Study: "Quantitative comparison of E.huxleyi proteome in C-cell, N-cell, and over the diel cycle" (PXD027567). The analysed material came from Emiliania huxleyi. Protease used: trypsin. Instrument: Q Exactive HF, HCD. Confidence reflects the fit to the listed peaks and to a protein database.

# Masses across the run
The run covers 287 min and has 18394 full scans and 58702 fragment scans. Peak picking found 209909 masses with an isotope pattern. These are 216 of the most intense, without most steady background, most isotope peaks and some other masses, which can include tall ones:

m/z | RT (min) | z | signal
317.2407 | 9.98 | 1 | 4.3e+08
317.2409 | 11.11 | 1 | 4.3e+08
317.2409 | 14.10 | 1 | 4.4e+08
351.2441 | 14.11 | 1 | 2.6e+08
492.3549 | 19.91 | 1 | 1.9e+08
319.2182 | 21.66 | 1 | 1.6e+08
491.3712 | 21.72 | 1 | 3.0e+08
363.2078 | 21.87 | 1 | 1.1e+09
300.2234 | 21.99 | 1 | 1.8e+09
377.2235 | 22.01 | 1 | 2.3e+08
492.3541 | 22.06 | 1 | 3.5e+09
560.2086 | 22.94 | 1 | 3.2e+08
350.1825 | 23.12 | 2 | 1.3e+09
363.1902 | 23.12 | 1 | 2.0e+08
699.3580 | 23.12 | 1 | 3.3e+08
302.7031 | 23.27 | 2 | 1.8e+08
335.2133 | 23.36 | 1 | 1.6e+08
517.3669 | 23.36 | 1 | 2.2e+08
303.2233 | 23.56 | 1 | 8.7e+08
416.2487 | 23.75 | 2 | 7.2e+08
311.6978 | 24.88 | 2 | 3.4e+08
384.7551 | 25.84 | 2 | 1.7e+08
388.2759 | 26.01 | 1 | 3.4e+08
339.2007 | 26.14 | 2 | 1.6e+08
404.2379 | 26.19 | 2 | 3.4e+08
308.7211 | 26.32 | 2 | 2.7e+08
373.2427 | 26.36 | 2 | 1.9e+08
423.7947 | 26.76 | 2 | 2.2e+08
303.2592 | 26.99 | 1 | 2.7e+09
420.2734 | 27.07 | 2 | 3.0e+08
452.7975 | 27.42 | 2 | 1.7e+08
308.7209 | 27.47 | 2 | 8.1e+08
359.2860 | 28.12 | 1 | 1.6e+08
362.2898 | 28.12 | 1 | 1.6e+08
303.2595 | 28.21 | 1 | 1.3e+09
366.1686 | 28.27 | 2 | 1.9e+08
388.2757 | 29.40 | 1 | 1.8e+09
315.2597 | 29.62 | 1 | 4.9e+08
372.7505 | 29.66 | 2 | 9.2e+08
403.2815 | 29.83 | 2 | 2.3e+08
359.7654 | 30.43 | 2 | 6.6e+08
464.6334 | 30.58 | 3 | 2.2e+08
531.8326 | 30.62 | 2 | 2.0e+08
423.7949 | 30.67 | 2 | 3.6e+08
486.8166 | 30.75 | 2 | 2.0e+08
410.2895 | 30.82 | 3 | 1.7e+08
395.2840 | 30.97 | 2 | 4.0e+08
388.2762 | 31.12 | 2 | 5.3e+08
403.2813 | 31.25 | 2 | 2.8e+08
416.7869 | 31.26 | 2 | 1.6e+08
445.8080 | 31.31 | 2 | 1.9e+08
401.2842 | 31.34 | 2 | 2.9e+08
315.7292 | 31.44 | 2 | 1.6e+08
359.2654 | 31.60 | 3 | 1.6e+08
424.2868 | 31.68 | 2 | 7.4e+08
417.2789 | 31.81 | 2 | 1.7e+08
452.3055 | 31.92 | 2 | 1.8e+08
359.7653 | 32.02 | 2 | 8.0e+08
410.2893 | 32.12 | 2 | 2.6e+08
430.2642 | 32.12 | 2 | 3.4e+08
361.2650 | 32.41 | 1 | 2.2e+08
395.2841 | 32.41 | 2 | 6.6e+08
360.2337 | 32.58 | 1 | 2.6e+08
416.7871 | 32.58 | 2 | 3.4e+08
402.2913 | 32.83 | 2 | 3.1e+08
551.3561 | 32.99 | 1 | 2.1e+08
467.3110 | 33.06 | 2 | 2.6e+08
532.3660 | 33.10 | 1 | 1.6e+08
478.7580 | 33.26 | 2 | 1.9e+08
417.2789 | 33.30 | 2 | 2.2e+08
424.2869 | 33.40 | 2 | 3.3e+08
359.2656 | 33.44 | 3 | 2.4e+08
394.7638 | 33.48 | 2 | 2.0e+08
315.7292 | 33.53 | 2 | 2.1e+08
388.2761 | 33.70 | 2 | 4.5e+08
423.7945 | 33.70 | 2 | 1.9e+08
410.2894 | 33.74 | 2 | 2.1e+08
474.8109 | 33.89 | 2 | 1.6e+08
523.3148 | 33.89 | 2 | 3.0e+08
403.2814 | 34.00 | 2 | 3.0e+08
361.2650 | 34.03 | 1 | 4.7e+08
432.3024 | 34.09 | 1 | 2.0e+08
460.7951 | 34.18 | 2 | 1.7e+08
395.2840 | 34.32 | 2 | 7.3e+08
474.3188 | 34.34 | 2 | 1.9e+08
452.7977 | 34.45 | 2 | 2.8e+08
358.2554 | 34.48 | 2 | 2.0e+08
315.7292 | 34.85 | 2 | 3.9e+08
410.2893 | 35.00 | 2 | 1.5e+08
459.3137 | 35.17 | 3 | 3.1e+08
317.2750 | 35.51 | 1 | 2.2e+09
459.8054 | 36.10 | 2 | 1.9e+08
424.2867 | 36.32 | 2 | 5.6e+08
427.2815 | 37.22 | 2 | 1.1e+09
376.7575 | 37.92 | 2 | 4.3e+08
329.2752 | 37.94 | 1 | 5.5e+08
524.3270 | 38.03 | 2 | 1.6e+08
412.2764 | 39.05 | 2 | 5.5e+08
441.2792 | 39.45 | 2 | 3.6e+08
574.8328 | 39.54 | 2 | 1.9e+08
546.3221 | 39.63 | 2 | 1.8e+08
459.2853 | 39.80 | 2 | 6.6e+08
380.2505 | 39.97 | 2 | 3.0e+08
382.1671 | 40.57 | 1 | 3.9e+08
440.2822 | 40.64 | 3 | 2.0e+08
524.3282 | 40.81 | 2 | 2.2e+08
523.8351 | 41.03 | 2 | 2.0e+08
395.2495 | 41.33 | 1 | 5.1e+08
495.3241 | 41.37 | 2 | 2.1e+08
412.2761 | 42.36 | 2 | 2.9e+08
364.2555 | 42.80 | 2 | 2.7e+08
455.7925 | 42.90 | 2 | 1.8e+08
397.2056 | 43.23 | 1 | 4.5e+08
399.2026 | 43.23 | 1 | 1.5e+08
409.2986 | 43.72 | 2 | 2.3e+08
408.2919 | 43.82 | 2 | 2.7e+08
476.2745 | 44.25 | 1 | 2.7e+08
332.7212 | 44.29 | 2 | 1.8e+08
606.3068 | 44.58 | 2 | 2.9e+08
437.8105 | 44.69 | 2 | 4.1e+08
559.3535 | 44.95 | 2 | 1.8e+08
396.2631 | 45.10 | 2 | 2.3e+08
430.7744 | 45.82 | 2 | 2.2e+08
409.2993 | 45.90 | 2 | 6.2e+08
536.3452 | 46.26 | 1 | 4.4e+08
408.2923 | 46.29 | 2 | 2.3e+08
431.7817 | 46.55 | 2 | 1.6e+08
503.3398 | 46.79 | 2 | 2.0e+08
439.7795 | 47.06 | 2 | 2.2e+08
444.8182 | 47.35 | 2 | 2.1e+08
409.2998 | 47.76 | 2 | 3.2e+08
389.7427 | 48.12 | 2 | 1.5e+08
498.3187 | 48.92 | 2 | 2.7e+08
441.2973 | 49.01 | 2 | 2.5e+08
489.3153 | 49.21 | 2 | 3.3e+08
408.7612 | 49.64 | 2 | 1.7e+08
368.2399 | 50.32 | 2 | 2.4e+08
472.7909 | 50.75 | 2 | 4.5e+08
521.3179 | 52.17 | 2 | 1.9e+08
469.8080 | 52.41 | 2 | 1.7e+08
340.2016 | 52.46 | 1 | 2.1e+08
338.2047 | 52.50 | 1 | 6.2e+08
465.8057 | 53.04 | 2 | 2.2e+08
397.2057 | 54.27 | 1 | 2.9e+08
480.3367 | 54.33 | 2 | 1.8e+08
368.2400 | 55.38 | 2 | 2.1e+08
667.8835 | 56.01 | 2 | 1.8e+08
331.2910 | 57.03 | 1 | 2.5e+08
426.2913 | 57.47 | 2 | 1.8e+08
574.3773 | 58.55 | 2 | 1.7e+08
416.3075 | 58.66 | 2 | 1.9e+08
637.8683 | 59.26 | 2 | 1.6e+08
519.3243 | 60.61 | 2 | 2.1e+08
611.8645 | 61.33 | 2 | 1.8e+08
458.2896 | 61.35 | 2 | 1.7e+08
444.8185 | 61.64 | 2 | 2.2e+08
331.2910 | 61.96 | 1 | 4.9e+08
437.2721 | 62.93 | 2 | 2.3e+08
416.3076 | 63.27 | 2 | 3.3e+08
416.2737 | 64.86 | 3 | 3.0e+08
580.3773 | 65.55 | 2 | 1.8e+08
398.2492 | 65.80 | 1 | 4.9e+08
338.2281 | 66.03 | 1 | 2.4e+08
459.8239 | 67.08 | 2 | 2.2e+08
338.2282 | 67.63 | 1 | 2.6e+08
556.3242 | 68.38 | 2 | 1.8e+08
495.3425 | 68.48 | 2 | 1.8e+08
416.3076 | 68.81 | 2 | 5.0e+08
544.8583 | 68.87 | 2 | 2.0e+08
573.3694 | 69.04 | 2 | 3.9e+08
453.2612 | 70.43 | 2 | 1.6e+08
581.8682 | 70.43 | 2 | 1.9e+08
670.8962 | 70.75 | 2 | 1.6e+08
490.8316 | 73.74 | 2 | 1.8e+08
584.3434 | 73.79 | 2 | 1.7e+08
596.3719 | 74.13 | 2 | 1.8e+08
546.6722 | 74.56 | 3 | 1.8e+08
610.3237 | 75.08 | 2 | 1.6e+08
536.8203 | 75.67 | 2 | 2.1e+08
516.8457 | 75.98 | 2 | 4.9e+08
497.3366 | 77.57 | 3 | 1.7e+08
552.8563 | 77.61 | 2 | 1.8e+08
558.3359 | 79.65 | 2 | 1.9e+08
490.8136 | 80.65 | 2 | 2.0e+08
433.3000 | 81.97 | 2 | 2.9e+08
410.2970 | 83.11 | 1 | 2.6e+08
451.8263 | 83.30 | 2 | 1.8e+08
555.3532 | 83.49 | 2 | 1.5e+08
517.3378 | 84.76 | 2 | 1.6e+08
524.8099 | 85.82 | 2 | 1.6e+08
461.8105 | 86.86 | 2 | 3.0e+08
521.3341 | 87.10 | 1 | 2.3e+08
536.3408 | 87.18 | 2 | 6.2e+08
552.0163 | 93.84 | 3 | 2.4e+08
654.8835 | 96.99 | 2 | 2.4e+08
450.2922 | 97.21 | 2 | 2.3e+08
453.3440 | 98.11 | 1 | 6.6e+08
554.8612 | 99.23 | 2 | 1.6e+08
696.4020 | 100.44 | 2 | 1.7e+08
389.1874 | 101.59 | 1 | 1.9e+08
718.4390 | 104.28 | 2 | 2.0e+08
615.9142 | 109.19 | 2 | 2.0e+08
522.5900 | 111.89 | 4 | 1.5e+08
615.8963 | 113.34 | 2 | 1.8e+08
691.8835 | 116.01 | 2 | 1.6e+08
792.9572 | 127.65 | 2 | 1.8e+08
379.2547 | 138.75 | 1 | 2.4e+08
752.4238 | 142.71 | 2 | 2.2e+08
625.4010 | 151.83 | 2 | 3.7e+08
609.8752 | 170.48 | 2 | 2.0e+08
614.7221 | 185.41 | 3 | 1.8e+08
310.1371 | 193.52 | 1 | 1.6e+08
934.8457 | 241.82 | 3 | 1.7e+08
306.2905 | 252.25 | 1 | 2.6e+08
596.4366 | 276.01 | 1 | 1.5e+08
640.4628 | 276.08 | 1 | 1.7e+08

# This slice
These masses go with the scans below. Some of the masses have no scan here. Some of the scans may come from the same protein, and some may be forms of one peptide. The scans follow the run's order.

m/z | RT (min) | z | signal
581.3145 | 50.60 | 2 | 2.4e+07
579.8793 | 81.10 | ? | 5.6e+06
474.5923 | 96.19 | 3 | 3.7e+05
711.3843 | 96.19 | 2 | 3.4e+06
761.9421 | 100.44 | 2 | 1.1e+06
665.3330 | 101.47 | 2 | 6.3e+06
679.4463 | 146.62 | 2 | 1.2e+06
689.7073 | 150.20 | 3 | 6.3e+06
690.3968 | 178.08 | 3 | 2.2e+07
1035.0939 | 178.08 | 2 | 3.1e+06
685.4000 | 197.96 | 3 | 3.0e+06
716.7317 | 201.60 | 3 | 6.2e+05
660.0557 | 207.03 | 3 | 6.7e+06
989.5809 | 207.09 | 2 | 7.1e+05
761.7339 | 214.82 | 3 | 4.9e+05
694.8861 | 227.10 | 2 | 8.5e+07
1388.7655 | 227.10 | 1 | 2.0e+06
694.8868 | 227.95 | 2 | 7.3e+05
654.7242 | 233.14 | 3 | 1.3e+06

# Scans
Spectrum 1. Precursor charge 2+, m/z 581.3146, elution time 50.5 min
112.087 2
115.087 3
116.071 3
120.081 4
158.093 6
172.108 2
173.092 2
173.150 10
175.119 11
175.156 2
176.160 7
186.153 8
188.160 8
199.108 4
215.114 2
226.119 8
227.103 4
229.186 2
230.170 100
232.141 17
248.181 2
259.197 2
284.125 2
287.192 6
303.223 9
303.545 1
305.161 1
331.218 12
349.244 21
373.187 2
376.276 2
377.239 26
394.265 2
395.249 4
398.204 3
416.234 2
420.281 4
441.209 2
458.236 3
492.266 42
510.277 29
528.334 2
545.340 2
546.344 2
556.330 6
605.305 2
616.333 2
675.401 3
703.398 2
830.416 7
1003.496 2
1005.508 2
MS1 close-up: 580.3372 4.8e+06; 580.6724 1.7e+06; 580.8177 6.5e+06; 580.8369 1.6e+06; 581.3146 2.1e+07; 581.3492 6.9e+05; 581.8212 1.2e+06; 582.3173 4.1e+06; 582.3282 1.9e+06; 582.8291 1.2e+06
What each peak is: none
Leading candidate: no reliable match

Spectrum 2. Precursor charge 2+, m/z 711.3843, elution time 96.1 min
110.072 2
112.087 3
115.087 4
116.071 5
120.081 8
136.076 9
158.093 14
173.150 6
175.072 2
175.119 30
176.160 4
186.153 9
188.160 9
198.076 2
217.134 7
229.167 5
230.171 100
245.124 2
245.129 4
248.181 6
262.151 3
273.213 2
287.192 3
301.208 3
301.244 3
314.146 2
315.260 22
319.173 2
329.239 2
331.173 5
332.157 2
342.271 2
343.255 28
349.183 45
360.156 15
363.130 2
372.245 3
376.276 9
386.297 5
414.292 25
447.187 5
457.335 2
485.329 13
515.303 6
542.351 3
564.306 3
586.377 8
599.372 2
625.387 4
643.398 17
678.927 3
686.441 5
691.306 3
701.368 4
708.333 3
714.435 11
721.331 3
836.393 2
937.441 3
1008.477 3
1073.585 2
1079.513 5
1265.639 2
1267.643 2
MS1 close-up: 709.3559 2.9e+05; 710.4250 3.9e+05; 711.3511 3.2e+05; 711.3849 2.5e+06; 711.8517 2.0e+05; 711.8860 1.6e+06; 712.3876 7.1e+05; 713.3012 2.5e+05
What each peak is:
- y1 +R, 175.119
- y2 +S, 262.151
- y3 +S, 349.183
- y6 +PFD, 708.333
- y8 +GA, 836.393
- y9 +T, 937.441
- y10 +A, 1008.477
- y11 +A, 1079.513
- b1 +[+229.1629]-L, 343.255
- b2 +A, 414.292
- b3 +A, 485.329
- b4 +T, 586.377
- b5 +G, 643.398
- b6 +A, 714.435
- b9 +PFD, 1073.585
- y1-NH3, 158.093
- y2-NH3, 245.124
- y3-H2O, 331.173
- y3-NH3, 332.157
- y4-NH3, 447.187
- y6-NH3, 691.306
- b5-H2O, 625.387
- a1, 315.260
- a2, 386.297
- a3, 457.335
- a6, 686.441
- SS internal, 175.072
- PF-CO internal, 217.134
- PF internal, 245.129
- PFD internal, 360.156
- imm. R-NH3, 112.087
- imm. F, 120.081
- intact tag, 230.171
Leading candidate: [+229.1629]-LAATGAPFDSSR, very high, 99%
From: peptidylprolyl isomerase (EHUX00137_LOCUS16635, A0A7S3S9E6)

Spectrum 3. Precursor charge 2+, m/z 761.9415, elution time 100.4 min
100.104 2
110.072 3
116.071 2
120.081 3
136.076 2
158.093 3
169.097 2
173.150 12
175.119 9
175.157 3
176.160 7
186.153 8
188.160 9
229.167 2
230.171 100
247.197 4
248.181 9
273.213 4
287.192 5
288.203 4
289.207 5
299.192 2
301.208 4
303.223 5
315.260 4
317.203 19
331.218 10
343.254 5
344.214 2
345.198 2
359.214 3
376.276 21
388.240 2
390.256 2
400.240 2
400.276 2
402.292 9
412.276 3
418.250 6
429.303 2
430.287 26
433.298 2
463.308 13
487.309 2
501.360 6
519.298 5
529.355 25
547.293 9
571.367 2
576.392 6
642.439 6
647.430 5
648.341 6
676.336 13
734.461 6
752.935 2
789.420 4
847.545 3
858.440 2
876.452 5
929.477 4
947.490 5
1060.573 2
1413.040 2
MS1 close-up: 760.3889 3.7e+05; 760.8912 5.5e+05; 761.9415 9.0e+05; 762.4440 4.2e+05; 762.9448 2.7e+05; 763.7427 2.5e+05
What each peak is:
- y1 +K[+229.1629], 376.276
- y2 +S, 463.308
- y3 +L, 576.392
- y4 +A, 647.430
- y5 +S, 734.461
- y6 +I, 847.545
- b1 +[+229.1629]-T, 331.218
- b2 +S, 418.250
- b3 +E, 547.293
- b4 +E, 676.336
- b5 +I, 789.420
- b6 +S, 876.452
- b7 +A, 947.490
- b8 +L, 1060.573
- b2-H2O, 400.240
- b6-H2O, 858.440
- b7-H2O, 929.477
- a1, 303.223
- a2, 390.256
- a3, 519.298
- a4, 648.341
- precursor-H2O(2+), 752.935
- intact tag, 230.171
Leading candidate: [+229.1629]-TSEEISALSK[+229.1629], very high, 99%
From: THO complex subunit 7 (EMIHUDRAFT_196702, R1EC28)

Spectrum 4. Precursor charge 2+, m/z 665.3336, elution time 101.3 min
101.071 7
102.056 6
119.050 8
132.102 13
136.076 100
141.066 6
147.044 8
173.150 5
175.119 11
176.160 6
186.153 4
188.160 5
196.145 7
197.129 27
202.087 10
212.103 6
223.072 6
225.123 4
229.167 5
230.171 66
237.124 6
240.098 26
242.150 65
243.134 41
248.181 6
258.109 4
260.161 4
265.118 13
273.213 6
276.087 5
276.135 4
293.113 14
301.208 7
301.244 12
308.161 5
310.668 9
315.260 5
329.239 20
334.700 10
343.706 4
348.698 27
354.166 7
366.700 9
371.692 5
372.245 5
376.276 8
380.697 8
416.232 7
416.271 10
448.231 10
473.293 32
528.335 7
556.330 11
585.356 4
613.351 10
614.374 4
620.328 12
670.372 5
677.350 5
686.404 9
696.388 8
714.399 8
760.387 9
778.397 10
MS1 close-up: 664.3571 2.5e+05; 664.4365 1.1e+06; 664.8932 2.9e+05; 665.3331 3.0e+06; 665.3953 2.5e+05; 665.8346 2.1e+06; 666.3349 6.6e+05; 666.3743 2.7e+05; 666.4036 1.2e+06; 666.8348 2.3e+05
What each peak is:
- y1 +L, 132.102
- y2 +Q, 260.161
- b1 +[+229.1629]-V, 329.239
- b2 +S, 416.271
- b3 +G, 473.293
- b4 +M[+15.9949], 620.328
- b5 +G, 677.350
- b6 +T, 778.397
- y2-H2O, 242.150
- y2-NH3, 243.134
- b4-CH4SO, 556.330
- b5-CH4SO, 613.351
- b6-CH4SO, 714.399
- b6-H2O, 760.387
- a1, 301.244
- imm. Q, 101.071
- imm. E, 102.056
- imm. Y, 136.076
- intact tag, 230.171
Leading candidate: [+229.1629]-VSGM[+15.9949]GTYEQL, very high, 99%
From: Light harvesting protein (EMIHUDRAFT_447013, R1FSK3)

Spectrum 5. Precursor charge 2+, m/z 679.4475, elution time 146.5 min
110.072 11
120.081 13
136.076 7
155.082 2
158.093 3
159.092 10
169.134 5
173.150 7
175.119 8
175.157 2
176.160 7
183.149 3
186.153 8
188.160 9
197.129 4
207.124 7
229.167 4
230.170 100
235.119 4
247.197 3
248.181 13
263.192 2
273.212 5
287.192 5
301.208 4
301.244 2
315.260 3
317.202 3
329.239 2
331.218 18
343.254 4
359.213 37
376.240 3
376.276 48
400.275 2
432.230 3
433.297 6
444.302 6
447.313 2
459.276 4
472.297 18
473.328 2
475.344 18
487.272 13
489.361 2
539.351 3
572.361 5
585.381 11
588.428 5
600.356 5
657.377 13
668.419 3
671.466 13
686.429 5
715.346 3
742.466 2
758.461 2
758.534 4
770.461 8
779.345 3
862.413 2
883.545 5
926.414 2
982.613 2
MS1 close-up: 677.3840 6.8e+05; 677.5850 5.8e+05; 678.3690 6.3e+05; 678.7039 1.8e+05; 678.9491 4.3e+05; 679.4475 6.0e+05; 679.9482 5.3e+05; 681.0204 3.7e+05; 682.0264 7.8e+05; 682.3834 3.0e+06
What each peak is:
- y1 +K[+229.1629], 376.276
- y2 +V, 475.344
- y3 +I, 588.428
- y5 +GL, 758.534
- b1 +[+229.1629]-E, 359.213
- b2 +Q, 487.272
- b3 +L, 600.356
- b4 +G, 657.377
- b5 +L, 770.461
- b6 +I, 883.545
- b7 +V, 982.613
- a1, 331.218
- a2, 459.276
- a3, 572.361
- a5, 742.466
- intact tag, 230.170
Leading candidate: [+229.1629]-EQLGLIVK[+229.1629], very high, 99%
From: Light harvesting protein (EMIHUDRAFT_447013, R1FSK3)

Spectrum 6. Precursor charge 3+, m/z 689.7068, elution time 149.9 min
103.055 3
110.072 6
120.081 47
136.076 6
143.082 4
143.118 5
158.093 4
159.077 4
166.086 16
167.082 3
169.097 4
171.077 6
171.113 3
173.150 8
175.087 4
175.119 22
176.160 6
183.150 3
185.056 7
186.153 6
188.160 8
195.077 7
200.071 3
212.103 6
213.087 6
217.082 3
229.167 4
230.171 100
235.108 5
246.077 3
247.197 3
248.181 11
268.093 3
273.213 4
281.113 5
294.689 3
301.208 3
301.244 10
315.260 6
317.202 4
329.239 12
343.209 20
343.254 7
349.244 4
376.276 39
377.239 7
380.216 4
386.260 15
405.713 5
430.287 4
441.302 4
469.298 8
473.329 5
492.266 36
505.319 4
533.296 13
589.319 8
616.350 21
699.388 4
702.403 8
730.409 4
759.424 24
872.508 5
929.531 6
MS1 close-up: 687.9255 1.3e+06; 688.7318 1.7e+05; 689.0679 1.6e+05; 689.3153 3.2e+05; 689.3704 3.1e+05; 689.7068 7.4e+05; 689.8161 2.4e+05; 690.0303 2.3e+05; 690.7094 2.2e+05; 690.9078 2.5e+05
What each peak is: none
Leading candidate: none found

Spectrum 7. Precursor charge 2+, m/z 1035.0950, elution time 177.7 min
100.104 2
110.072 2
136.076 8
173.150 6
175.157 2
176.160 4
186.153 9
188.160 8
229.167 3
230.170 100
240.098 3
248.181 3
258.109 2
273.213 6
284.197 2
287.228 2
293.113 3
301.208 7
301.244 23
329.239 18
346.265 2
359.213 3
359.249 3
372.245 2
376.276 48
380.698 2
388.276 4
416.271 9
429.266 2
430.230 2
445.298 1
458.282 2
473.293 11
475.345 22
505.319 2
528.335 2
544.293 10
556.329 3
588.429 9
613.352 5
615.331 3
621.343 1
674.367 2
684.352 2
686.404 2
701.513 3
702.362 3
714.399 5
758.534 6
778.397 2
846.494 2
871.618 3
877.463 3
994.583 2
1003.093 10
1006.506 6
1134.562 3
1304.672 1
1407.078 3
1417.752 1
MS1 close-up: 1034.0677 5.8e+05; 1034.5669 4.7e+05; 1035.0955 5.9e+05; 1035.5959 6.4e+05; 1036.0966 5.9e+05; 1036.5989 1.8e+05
Relative to scan 4, this peptide measures about 739.52 Da heavier. Recurring here: scan 4's b1, b2, b3 and b6. Moved by the same mass: scan 4's y1 to 871.618 (y6 here).
What each peak is:
- y1 +K[+229.1629], 376.276
- y2 +V, 475.345
- y3 +I, 588.429
- y4 +L, 701.513
- y5 +G, 758.534
- y6 +L, 871.618
- b1 +[+229.1629]-V, 329.239
- b2 +S, 416.271
- b3 +G, 473.293
- b6 +M[+15.9949]GT, 778.397
- y1-NH3, 359.249
- b4-CH4SO, 556.329
- b5-CH4SO, 613.352
- b6-CH4SO, 714.399
- b7-CH4SO, 877.463
- b8-CH4SO, 1006.506
- b9-CH4SO, 1134.562
- b11-CH4SO, 1304.672
- b12-CH4SO, 1417.752
- a1, 301.244
- a2, 388.276
- a3, 445.298
- precursor-CH4SO(2+), 1003.093
- EQ-H2O internal, 240.098
- EQ internal, 258.109
- LGL internal, 284.197
- YE internal, 293.113
- imm. Y, 136.076
- intact tag, 230.170
Leading candidate: [+229.1629]-VSGM[+15.9949]GTYEQLGLIVK[+229.1629], very high, 99%
From: Light harvesting protein (EMIHUDRAFT_447013, R1FSK3)

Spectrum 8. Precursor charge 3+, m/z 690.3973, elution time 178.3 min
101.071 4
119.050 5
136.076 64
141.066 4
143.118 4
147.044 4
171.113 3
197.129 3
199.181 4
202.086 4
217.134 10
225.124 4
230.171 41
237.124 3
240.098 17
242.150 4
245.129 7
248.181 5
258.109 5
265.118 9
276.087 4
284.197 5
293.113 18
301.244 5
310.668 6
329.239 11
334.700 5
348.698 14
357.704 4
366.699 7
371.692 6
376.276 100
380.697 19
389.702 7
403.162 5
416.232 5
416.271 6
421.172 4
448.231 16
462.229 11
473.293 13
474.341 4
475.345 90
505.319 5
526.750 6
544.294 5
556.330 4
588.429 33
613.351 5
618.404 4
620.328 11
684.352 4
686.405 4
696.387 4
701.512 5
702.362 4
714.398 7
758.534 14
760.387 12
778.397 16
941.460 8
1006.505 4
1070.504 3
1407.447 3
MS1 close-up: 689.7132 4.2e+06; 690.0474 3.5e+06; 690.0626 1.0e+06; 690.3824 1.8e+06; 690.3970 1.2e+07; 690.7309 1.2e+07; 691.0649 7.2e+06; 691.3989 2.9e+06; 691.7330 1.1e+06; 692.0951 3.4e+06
The same neutral mass as scan 7, at another charge. The peaks in common include scan 7's b2, b3, b6, y1, y2, y3, y4 and y5.
What each peak is:
- y1 +K[+229.1629], 376.276
- y2 +V, 475.345
- y3 +I, 588.429
- y4 +L, 701.512
- y5 +G, 758.534
- b1 +[+229.1629]-V, 329.239
- b2 +S, 416.271
- b3 +G, 473.293
- b4 +M[+15.9949], 620.328
- b6 +GT, 778.397
- b7 +Y, 941.460
- b8 +E, 1070.504
- b4-CH4SO, 556.330
- b5-CH4SO, 613.351
- b6-CH4SO, 714.398
- b6-H2O, 760.387
- b8-CH4SO, 1006.505
- a1, 301.244
- LG-CO internal, 143.118
- LG internal, 171.113
- TY-CO internal, 237.124
- EQ-H2O internal, 240.098
- QL internal, 242.150
- EQ internal, 258.109
- TY internal, 265.118
- LGL internal, 284.197
- YE internal, 293.113
- YEQ-H2O internal, 403.162
- YEQ internal, 421.172
- imm. Q, 101.071
- imm. Y, 136.076
- intact tag, 230.171
Leading candidate: [+229.1629]-VSGM[+15.9949]GTYEQLGLIVK[+229.1629], very high, 99%
From: Light harvesting protein (EMIHUDRAFT_447013, R1FSK3)

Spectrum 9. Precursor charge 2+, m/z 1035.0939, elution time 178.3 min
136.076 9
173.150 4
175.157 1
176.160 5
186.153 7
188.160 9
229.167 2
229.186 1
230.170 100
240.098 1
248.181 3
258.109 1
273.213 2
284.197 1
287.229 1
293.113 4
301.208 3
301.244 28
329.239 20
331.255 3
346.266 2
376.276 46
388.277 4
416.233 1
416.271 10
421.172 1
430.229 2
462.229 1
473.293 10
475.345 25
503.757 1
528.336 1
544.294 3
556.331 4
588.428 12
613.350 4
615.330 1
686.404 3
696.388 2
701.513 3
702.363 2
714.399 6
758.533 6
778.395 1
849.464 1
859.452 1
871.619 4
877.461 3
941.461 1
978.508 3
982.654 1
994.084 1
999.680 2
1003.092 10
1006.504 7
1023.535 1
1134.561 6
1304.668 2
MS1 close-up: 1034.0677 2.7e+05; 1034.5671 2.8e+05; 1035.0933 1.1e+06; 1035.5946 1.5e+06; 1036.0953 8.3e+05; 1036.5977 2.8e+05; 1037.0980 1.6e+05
Same precursor as scan 7. Shared peaks include scan 7's b3, b6, y1, y2, y3, y4, y5 and y6.
What each peak is:
- y1 +K[+229.1629], 376.276
- y2 +V, 475.345
- y3 +I, 588.428
- y4 +L, 701.513
- y5 +G, 758.533
- y6 +L, 871.619
- y7 +Q, 999.680
- b1 +[+229.1629]-V, 329.239
- b2 +S, 416.271
- b3 +G, 473.293
- b6 +M[+15.9949]GT, 778.395
- b7 +Y, 941.461
- y7-NH3, 982.654
- b4-CH4SO, 556.331
- b5-CH4SO, 613.350
- b6-CH4SO, 714.399
- b7-CH4SO, 877.461
- b8-CH4SO, 1006.504
- b9-CH4SO, 1134.561
- b11-CH4SO, 1304.668
- a1, 301.244
- a2, 388.277
- precursor-CH4SO(2+), 1003.092
- EQ-H2O internal, 240.098
- EQ internal, 258.109
- LGL internal, 284.197
- YE internal, 293.113
- YEQ internal, 421.172
- imm. Y, 136.076
- intact tag, 230.170
Leading candidate: [+229.1629]-VSGM[+15.9949]GTYEQLGLIVK[+229.1629], very high, 99%
From: Light harvesting protein (EMIHUDRAFT_447013, R1FSK3)

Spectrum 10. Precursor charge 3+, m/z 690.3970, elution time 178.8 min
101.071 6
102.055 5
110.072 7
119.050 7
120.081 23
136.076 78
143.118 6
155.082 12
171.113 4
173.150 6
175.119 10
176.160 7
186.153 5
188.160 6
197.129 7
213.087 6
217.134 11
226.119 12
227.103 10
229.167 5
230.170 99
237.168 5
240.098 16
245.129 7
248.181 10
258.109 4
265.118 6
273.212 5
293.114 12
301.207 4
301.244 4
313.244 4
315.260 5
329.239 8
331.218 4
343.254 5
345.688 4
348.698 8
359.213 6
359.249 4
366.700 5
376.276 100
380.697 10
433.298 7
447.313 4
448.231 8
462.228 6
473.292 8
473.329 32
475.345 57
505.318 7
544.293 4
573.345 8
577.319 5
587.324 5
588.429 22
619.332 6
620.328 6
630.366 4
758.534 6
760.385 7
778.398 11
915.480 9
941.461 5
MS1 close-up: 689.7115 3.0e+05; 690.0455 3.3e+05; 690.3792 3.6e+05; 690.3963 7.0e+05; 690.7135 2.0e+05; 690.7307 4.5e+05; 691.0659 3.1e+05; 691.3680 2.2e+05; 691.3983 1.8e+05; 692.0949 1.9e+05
The same precursor as scan 8. Recurring here: scan 8's b3, b4, b6, b7, y1, y2, y3 and y5.
What each peak is:
- y1 +K[+229.1629], 376.276
- y2 +V, 475.345
- y3 +I, 588.429
- y5 +GL, 758.534
- b1 +[+229.1629]-V, 329.239
- b3 +SG, 473.292
- b4 +M[+15.9949], 620.328
- b6 +GT, 778.398
- b7 +Y, 941.461
- y1-NH3, 359.249
- b6-H2O, 760.385
- a1, 301.244
- imm. Q, 101.071
- imm. E, 102.055
- imm. Y, 136.076
- intact tag, 230.170
Leading candidate: [+229.1629]-VSGM[+15.9949]GTYEQLGLIVK[+229.1629], very high, 99%
From: Light harvesting protein (EMIHUDRAFT_447013, R1FSK3)

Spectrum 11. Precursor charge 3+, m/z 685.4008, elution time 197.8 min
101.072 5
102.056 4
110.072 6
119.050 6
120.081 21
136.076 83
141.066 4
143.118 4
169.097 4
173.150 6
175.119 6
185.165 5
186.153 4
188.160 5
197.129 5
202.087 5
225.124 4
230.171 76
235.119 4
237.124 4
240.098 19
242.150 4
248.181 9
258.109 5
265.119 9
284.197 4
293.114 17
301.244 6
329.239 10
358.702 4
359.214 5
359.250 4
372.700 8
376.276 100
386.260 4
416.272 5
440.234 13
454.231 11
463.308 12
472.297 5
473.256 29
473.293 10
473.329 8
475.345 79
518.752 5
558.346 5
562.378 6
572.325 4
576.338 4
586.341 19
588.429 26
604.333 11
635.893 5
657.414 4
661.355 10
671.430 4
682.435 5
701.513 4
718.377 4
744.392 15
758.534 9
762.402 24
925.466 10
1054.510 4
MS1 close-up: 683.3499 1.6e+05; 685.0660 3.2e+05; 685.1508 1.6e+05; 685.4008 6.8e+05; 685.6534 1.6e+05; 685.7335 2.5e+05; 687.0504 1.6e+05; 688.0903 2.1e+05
What each peak is:
- y1 +K[+229.1629], 376.276
- y2 +V, 475.345
- y3 +I, 588.429
- y4 +L, 701.513
- y5 +G, 758.534
- b1 +[+229.1629]-V, 329.239
- b2 +S, 416.272
- b3 +G, 473.293
- b4 +M, 604.333
- b5 +G, 661.355
- b6 +T, 762.402
- b7 +Y, 925.466
- b8 +E, 1054.510
- y1-NH3, 359.250
- b6-H2O, 744.392
- a1, 301.244
- a4, 576.338
- TY-CO internal, 237.124
- EQ-H2O internal, 240.098
- QL internal, 242.150
- EQ internal, 258.109
- TY internal, 265.119
- LGL internal, 284.197
- YE internal, 293.114
- imm. Q, 101.072
- imm. E, 102.056
- imm. Y, 136.076
- intact tag, 230.171
Leading candidate: [+229.1629]-VSGMGTYEQLGLIVK[+229.1629] via the M+1 peak, very high, 99%
From: Light harvesting protein (EMIHUDRAFT_447013, R1FSK3)

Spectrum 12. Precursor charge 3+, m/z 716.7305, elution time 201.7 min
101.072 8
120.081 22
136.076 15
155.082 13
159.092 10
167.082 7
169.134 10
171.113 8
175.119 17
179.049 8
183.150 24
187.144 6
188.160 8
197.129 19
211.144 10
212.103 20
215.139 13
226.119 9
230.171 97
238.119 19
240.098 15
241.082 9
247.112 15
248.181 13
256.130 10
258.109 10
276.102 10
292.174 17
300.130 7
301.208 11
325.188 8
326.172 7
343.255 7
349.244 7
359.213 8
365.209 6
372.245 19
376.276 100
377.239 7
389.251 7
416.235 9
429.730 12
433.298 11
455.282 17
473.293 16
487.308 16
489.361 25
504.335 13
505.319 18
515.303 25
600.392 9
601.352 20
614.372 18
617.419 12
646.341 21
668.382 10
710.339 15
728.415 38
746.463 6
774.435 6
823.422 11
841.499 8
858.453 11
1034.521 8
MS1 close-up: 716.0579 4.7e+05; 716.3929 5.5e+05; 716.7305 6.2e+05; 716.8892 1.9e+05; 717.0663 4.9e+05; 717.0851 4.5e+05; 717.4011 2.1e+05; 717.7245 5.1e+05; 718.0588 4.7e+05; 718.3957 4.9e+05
What each peak is:
- y1 +K[+229.1629], 376.276
- y2 +L, 489.361
- y3 +Q, 617.419
- y4 +E, 746.463
- b1 +[+229.1629]-F, 377.239
- b4 +M[+15.9949]AD, 710.339
- b5 +L, 823.422
- b7 +PN, 1034.521
- y3-NH3, 600.392
- b4-CH4SO, 646.341
- a1, 349.244
- PGT-H2O internal, 238.119
- PGT internal, 256.130
- LPN internal, 325.188
- DLP internal, 326.172
- imm. Q, 101.072
- imm. F, 120.081
- intact tag, 230.171
Leading candidate: [+229.1629]-FM[+15.9949]ADLPNPGTLEQLK[+229.1629], high, 90%

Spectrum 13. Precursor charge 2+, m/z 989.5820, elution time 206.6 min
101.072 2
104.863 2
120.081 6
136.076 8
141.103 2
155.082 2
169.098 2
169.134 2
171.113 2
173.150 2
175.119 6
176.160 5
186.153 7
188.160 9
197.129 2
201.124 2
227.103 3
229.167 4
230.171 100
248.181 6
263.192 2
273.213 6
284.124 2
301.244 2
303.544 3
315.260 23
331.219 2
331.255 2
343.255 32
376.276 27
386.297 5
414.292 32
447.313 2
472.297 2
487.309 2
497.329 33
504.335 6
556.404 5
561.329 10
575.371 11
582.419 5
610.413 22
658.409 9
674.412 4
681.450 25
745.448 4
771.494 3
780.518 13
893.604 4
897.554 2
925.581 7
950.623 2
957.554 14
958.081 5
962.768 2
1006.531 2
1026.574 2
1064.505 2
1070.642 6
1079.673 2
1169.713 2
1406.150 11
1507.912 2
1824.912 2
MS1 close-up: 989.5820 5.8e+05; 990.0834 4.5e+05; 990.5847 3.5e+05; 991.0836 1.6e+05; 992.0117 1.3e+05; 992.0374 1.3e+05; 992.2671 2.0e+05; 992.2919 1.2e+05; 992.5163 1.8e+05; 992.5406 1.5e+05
What each peak is:
- y1 +K[+229.1629], 376.276
- y2 +Q, 504.335
- y3 +A, 575.371
- b1 +[+229.1629]-L, 343.255
- b2 +A, 414.292
- b3 +M[+15.9949], 561.329
- b4 +I, 674.412
- b5 +A, 745.448
- y2-NH3, 487.309
- y4-CH4SO, 658.409
- y5-CH4SO, 771.494
- y7-CH4SO, 957.554
- y8-CH4SO, 1070.642
- y9-CH4SO, 1169.713
- b3-CH4SO, 497.329
- b4-CH4SO, 610.413
- b5-CH4SO, 681.450
- b6-CH4SO, 780.518
- b7-CH4SO, 893.604
- b8-CH4SO, 950.623
- b9-CH4SO, 1079.673
- a1, 315.260
- a2, 386.297
- imm. Q, 101.072
- intact tag, 230.171
Leading candidate: [+229.1629]-LAM[+15.9949]IAVLGELM[+15.9949]AQK[+229.1629], very high, 99%
From: Light harvesting protein (EMIHUDRAFT_447013, R1FSK3)

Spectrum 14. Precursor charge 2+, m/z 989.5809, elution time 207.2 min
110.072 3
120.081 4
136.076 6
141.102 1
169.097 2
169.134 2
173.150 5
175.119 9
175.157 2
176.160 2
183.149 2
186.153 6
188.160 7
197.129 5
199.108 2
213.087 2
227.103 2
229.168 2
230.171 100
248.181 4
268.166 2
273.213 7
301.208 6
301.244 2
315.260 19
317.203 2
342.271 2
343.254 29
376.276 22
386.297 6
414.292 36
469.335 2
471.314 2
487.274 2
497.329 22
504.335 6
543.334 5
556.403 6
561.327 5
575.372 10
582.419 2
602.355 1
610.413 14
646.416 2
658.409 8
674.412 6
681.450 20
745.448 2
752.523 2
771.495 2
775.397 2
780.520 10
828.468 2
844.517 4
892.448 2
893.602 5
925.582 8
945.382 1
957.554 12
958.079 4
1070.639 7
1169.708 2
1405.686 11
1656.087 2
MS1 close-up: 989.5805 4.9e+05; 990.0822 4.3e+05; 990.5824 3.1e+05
The same precursor as scan 13. The peaks in common include scan 13's b1, b2, b3, b4, b5, y1, y2 and y3.
What each peak is:
- y1 +K[+229.1629], 376.276
- y2 +Q, 504.335
- y3 +A, 575.372
- b1 +[+229.1629]-L, 343.254
- b2 +A, 414.292
- b3 +M[+15.9949], 561.327
- b4 +I, 674.412
- b5 +A, 745.448
- b6 +V, 844.517
- y4-CH4SO, 658.409
- y5-CH4SO, 771.495
- y7-CH4SO, 957.554
- y8-CH4SO, 1070.639
- y9-CH4SO, 1169.708
- b3-CH4SO, 497.329
- b4-CH4SO, 610.413
- b5-CH4SO, 681.450
- b6-CH4SO, 780.520
- b7-CH4SO, 893.602
- a1, 315.260
- a2, 386.297
- a4, 646.416
- intact tag, 230.171
Leading candidate: [+229.1629]-LAM[+15.9949]IAVLGELM[+15.9949]AQK[+229.1629], very high, 99%
From: Light harvesting protein (EMIHUDRAFT_447013, R1FSK3)

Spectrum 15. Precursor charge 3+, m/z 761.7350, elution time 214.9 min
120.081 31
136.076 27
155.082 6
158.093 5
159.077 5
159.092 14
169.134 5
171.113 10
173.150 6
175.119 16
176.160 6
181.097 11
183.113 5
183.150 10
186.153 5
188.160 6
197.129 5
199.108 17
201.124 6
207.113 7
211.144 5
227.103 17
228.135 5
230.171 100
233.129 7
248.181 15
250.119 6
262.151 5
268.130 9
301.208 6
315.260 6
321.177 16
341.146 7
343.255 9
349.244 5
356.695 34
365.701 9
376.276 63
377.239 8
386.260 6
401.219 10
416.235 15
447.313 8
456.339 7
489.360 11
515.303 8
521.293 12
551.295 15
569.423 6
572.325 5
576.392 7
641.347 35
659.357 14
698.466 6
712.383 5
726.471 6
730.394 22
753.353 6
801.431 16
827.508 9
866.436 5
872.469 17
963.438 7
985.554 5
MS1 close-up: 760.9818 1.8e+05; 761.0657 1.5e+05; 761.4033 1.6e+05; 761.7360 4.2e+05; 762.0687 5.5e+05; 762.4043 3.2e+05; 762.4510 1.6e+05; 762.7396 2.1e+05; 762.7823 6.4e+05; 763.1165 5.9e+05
What each peak is:
- y1 +R, 175.119
- y2 +S, 262.151
- y5 +AAF, 551.295
- y7 +SD, 753.353
- y8 +L, 866.436
- b1 +[+229.1629]-A, 301.208
- b2 +D, 416.235
- b3 +V, 515.303
- b4 +G, 572.325
- b5 +S, 659.357
- b6 +A, 730.394
- b7 +A, 801.431
- b8 +A, 872.469
- b9 +L, 985.554
- y1-NH3, 158.093
- b5-H2O, 641.347
- b6-H2O, 712.383
- imm. F, 120.081
- intact tag, 230.171
Leading candidate: [+229.1629]-ADVGSAAALPTSFLSDAAFSR, very high, 99%
From: SnoaL-like domain-containing protein (EHUX00137_LOCUS46954, A0A7S3TZI0)

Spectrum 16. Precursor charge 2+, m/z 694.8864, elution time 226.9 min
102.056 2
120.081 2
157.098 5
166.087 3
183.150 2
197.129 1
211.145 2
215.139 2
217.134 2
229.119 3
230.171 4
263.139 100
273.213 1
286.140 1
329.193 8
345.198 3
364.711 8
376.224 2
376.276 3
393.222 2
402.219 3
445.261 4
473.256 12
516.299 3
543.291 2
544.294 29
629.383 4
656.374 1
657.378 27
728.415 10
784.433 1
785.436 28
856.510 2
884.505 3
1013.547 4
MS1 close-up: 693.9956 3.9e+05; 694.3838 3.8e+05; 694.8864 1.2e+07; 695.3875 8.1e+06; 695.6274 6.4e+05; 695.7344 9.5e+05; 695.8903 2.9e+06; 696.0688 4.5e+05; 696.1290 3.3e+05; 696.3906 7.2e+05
What each peak is:
- y1 +F, 166.087
- y2 +P, 263.139
- y3 +L, 376.224
- b1 +[+229.1629]-D, 345.198
- b2 +G, 402.219
- b3 +A, 473.256
- b4 +A, 544.294
- b5 +L, 657.378
- b6 +A, 728.415
- b7 +G, 785.436
- b8 +V, 884.505
- b9 +E, 1013.547
- a3, 445.261
- a4, 516.299
- a5, 629.383
- a8, 856.510
- GV internal, 157.098
- LP-CO internal, 183.150
- LP internal, 211.145
- VE internal, 229.119
- GVE internal, 286.140
- imm. E, 102.056
- imm. F, 120.081
- intact tag, 230.171
Leading candidate: [+229.1629]-DGAALAGVELPF, very high, 99%
From: Light harvesting protein (EMIHUDRAFT_447013, R1FSK3)

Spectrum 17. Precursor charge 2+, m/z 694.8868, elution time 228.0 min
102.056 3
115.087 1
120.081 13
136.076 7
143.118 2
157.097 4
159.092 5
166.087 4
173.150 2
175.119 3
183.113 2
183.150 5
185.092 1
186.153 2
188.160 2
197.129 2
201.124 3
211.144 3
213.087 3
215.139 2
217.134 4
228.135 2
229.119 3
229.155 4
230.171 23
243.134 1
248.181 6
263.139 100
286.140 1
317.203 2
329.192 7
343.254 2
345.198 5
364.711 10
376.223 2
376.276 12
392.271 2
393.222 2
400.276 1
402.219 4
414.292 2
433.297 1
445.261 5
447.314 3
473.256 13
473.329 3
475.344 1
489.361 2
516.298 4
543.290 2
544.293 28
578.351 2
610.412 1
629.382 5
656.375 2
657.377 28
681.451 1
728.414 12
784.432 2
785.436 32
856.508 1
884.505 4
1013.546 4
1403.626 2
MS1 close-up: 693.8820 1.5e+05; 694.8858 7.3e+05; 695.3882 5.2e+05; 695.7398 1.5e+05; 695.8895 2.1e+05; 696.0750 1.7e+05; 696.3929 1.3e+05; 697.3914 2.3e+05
Same precursor as scan 16. The peaks in common include that scan's b5, b6, b7, b8, b9, y1, y2 and y3.
What each peak is:
- y1 +F, 166.087
- y2 +P, 263.139
- y3 +L, 376.223
- b1 +[+229.1629]-D, 345.198
- b2 +G, 402.219
- b3 +A, 473.256
- b4 +A, 544.293
- b5 +L, 657.377
- b6 +A, 728.414
- b7 +G, 785.436
- b8 +V, 884.505
- b9 +E, 1013.546
- a1, 317.203
- a3, 445.261
- a4, 516.298
- a5, 629.382
- a8, 856.508
- GV internal, 157.097
- LP-CO internal, 183.150
- VE-CO internal, 201.124
- LP internal, 211.144
- EL-CO internal, 215.139
- AGV internal, 228.135
- VE internal, 229.119
- EL internal, 243.134
- GVE internal, 286.140
- imm. E, 102.056
- imm. F, 120.081
- intact tag, 230.171
Leading candidate: [+229.1629]-DGAALAGVELPF, very high, 99%
From: Light harvesting protein (EMIHUDRAFT_447013, R1FSK3)

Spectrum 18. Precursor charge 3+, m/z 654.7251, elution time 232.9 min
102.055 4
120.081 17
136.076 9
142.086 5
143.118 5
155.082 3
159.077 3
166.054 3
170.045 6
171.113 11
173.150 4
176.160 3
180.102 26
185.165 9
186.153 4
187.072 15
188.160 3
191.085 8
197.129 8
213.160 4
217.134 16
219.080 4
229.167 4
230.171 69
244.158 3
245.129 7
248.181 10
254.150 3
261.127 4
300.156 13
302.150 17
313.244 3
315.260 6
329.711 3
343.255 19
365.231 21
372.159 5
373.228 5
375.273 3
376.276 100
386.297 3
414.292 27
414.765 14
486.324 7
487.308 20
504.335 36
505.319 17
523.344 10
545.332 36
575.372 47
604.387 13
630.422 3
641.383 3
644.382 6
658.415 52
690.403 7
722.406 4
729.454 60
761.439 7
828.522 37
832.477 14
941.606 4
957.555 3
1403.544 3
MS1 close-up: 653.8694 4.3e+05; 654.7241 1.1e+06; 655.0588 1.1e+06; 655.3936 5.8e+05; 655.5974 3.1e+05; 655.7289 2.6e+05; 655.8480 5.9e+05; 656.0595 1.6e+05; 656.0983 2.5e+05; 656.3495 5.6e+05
Compared with scan 14, the neutral mass is about 15.99 Da lighter. Recurring here: that scan's b1, b2, y1, y2 and y3. Moved by the same mass: scan 14's b3 to 545.332, b4 to 658.415, b5 to 729.454, b6 to 828.522.
What each peak is:
- y1 +K[+229.1629], 376.276
- y2 +Q, 504.335
- y3 +A, 575.372
- y4 +M[+15.9949], 722.406
- b1 +[+229.1629]-L, 343.255
- b2 +A, 414.292
- b3 +M, 545.332
- b4 +I, 658.415
- b5 +A, 729.454
- b6 +V, 828.522
- b7 +L, 941.606
- y2-H2O, 486.324
- y2-NH3, 487.308
- y2-NH3(2+), 244.158
- y7-CH4SO, 957.555
- a1, 315.260
- a2, 386.297
- a4, 630.422
- AV-CO internal, 143.118
- GE-CO internal, 159.077
- AV internal, 171.113
- VL-CO internal, 185.165
- GE internal, 187.072
- M[+15.9949]A-CO internal, 191.085
- VL internal, 213.160
- M[+15.9949]A internal, 219.080
- LM[+15.9949] internal, 261.127
- LGE internal, 300.156
- imm. E, 102.055
- intact tag, 230.171
Leading candidate: [+229.1629]-LAMIAVLGELM[+15.9949]AQK[+229.1629], very high, 99%
From: Light harvesting protein (EMIHUDRAFT_447013, R1FSK3)

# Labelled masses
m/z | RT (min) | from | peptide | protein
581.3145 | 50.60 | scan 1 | unknown | -
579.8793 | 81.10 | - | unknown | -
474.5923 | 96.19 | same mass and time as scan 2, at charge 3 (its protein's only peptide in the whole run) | [+229.1629]-LAATGAPFDSSR | peptidylprolyl isomerase (A0A7S3S9E6) (rests on one peptide)
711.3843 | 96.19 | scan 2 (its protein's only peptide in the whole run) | [+229.1629]-LAATGAPFDSSR | peptidylprolyl isomerase (A0A7S3S9E6) (rests on one peptide)
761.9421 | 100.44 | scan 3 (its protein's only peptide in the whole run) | [+229.1629]-TSEEISALSK[+229.1629] | THO complex subunit 7 (R1EC28) (rests on one peptide)
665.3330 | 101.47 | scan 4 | [+229.1629]-VSGM[+15.9949]GTYEQL | Light harvesting protein (R1FSK3)
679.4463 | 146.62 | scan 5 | [+229.1629]-EQLGLIVK[+229.1629] | Light harvesting protein (R1FSK3)
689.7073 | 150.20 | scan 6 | unknown | -
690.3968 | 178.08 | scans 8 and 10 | [+229.1629]-VSGM[+15.9949]GTYEQLGLIVK[+229.1629] | Light harvesting protein (R1FSK3)
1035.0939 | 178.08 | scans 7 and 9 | [+229.1629]-VSGM[+15.9949]GTYEQLGLIVK[+229.1629] | Light harvesting protein (R1FSK3)
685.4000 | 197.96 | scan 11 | [+229.1629]-VSGMGTYEQLGLIVK[+229.1629] via the M+1 peak | Light harvesting protein (R1FSK3)
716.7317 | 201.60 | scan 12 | [+229.1629]-FM[+15.9949]ADLPNPGTLEQLK[+229.1629] | -
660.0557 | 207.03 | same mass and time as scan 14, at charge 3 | [+229.1629]-LAM[+15.9949]IAVLGELM[+15.9949]AQK[+229.1629] | Light harvesting protein (R1FSK3)
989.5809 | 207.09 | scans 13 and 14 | [+229.1629]-LAM[+15.9949]IAVLGELM[+15.9949]AQK[+229.1629] | Light harvesting protein (R1FSK3)
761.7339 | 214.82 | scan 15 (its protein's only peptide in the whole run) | [+229.1629]-ADVGSAAALPTSFLSDAAFSR | SnoaL-like domain-containing protein (A0A7S3TZI0) (rests on one peptide)
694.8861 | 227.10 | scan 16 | [+229.1629]-DGAALAGVELPF | Light harvesting protein (R1FSK3)
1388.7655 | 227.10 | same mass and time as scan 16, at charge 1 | [+229.1629]-DGAALAGVELPF | Light harvesting protein (R1FSK3)
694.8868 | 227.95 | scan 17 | [+229.1629]-DGAALAGVELPF | Light harvesting protein (R1FSK3)
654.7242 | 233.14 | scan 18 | [+229.1629]-LAMIAVLGELM[+15.9949]AQK[+229.1629] | Light harvesting protein (R1FSK3)

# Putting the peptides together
- Scans 4, 5, 7, 8, 9, 10, 11, 13, 14, 16, 17 and 18: 5 peptides of Light harvesting protein (EMIHUDRAFT_447013, R1FSK3). These scans cover residues 178-218 of its 218 residues.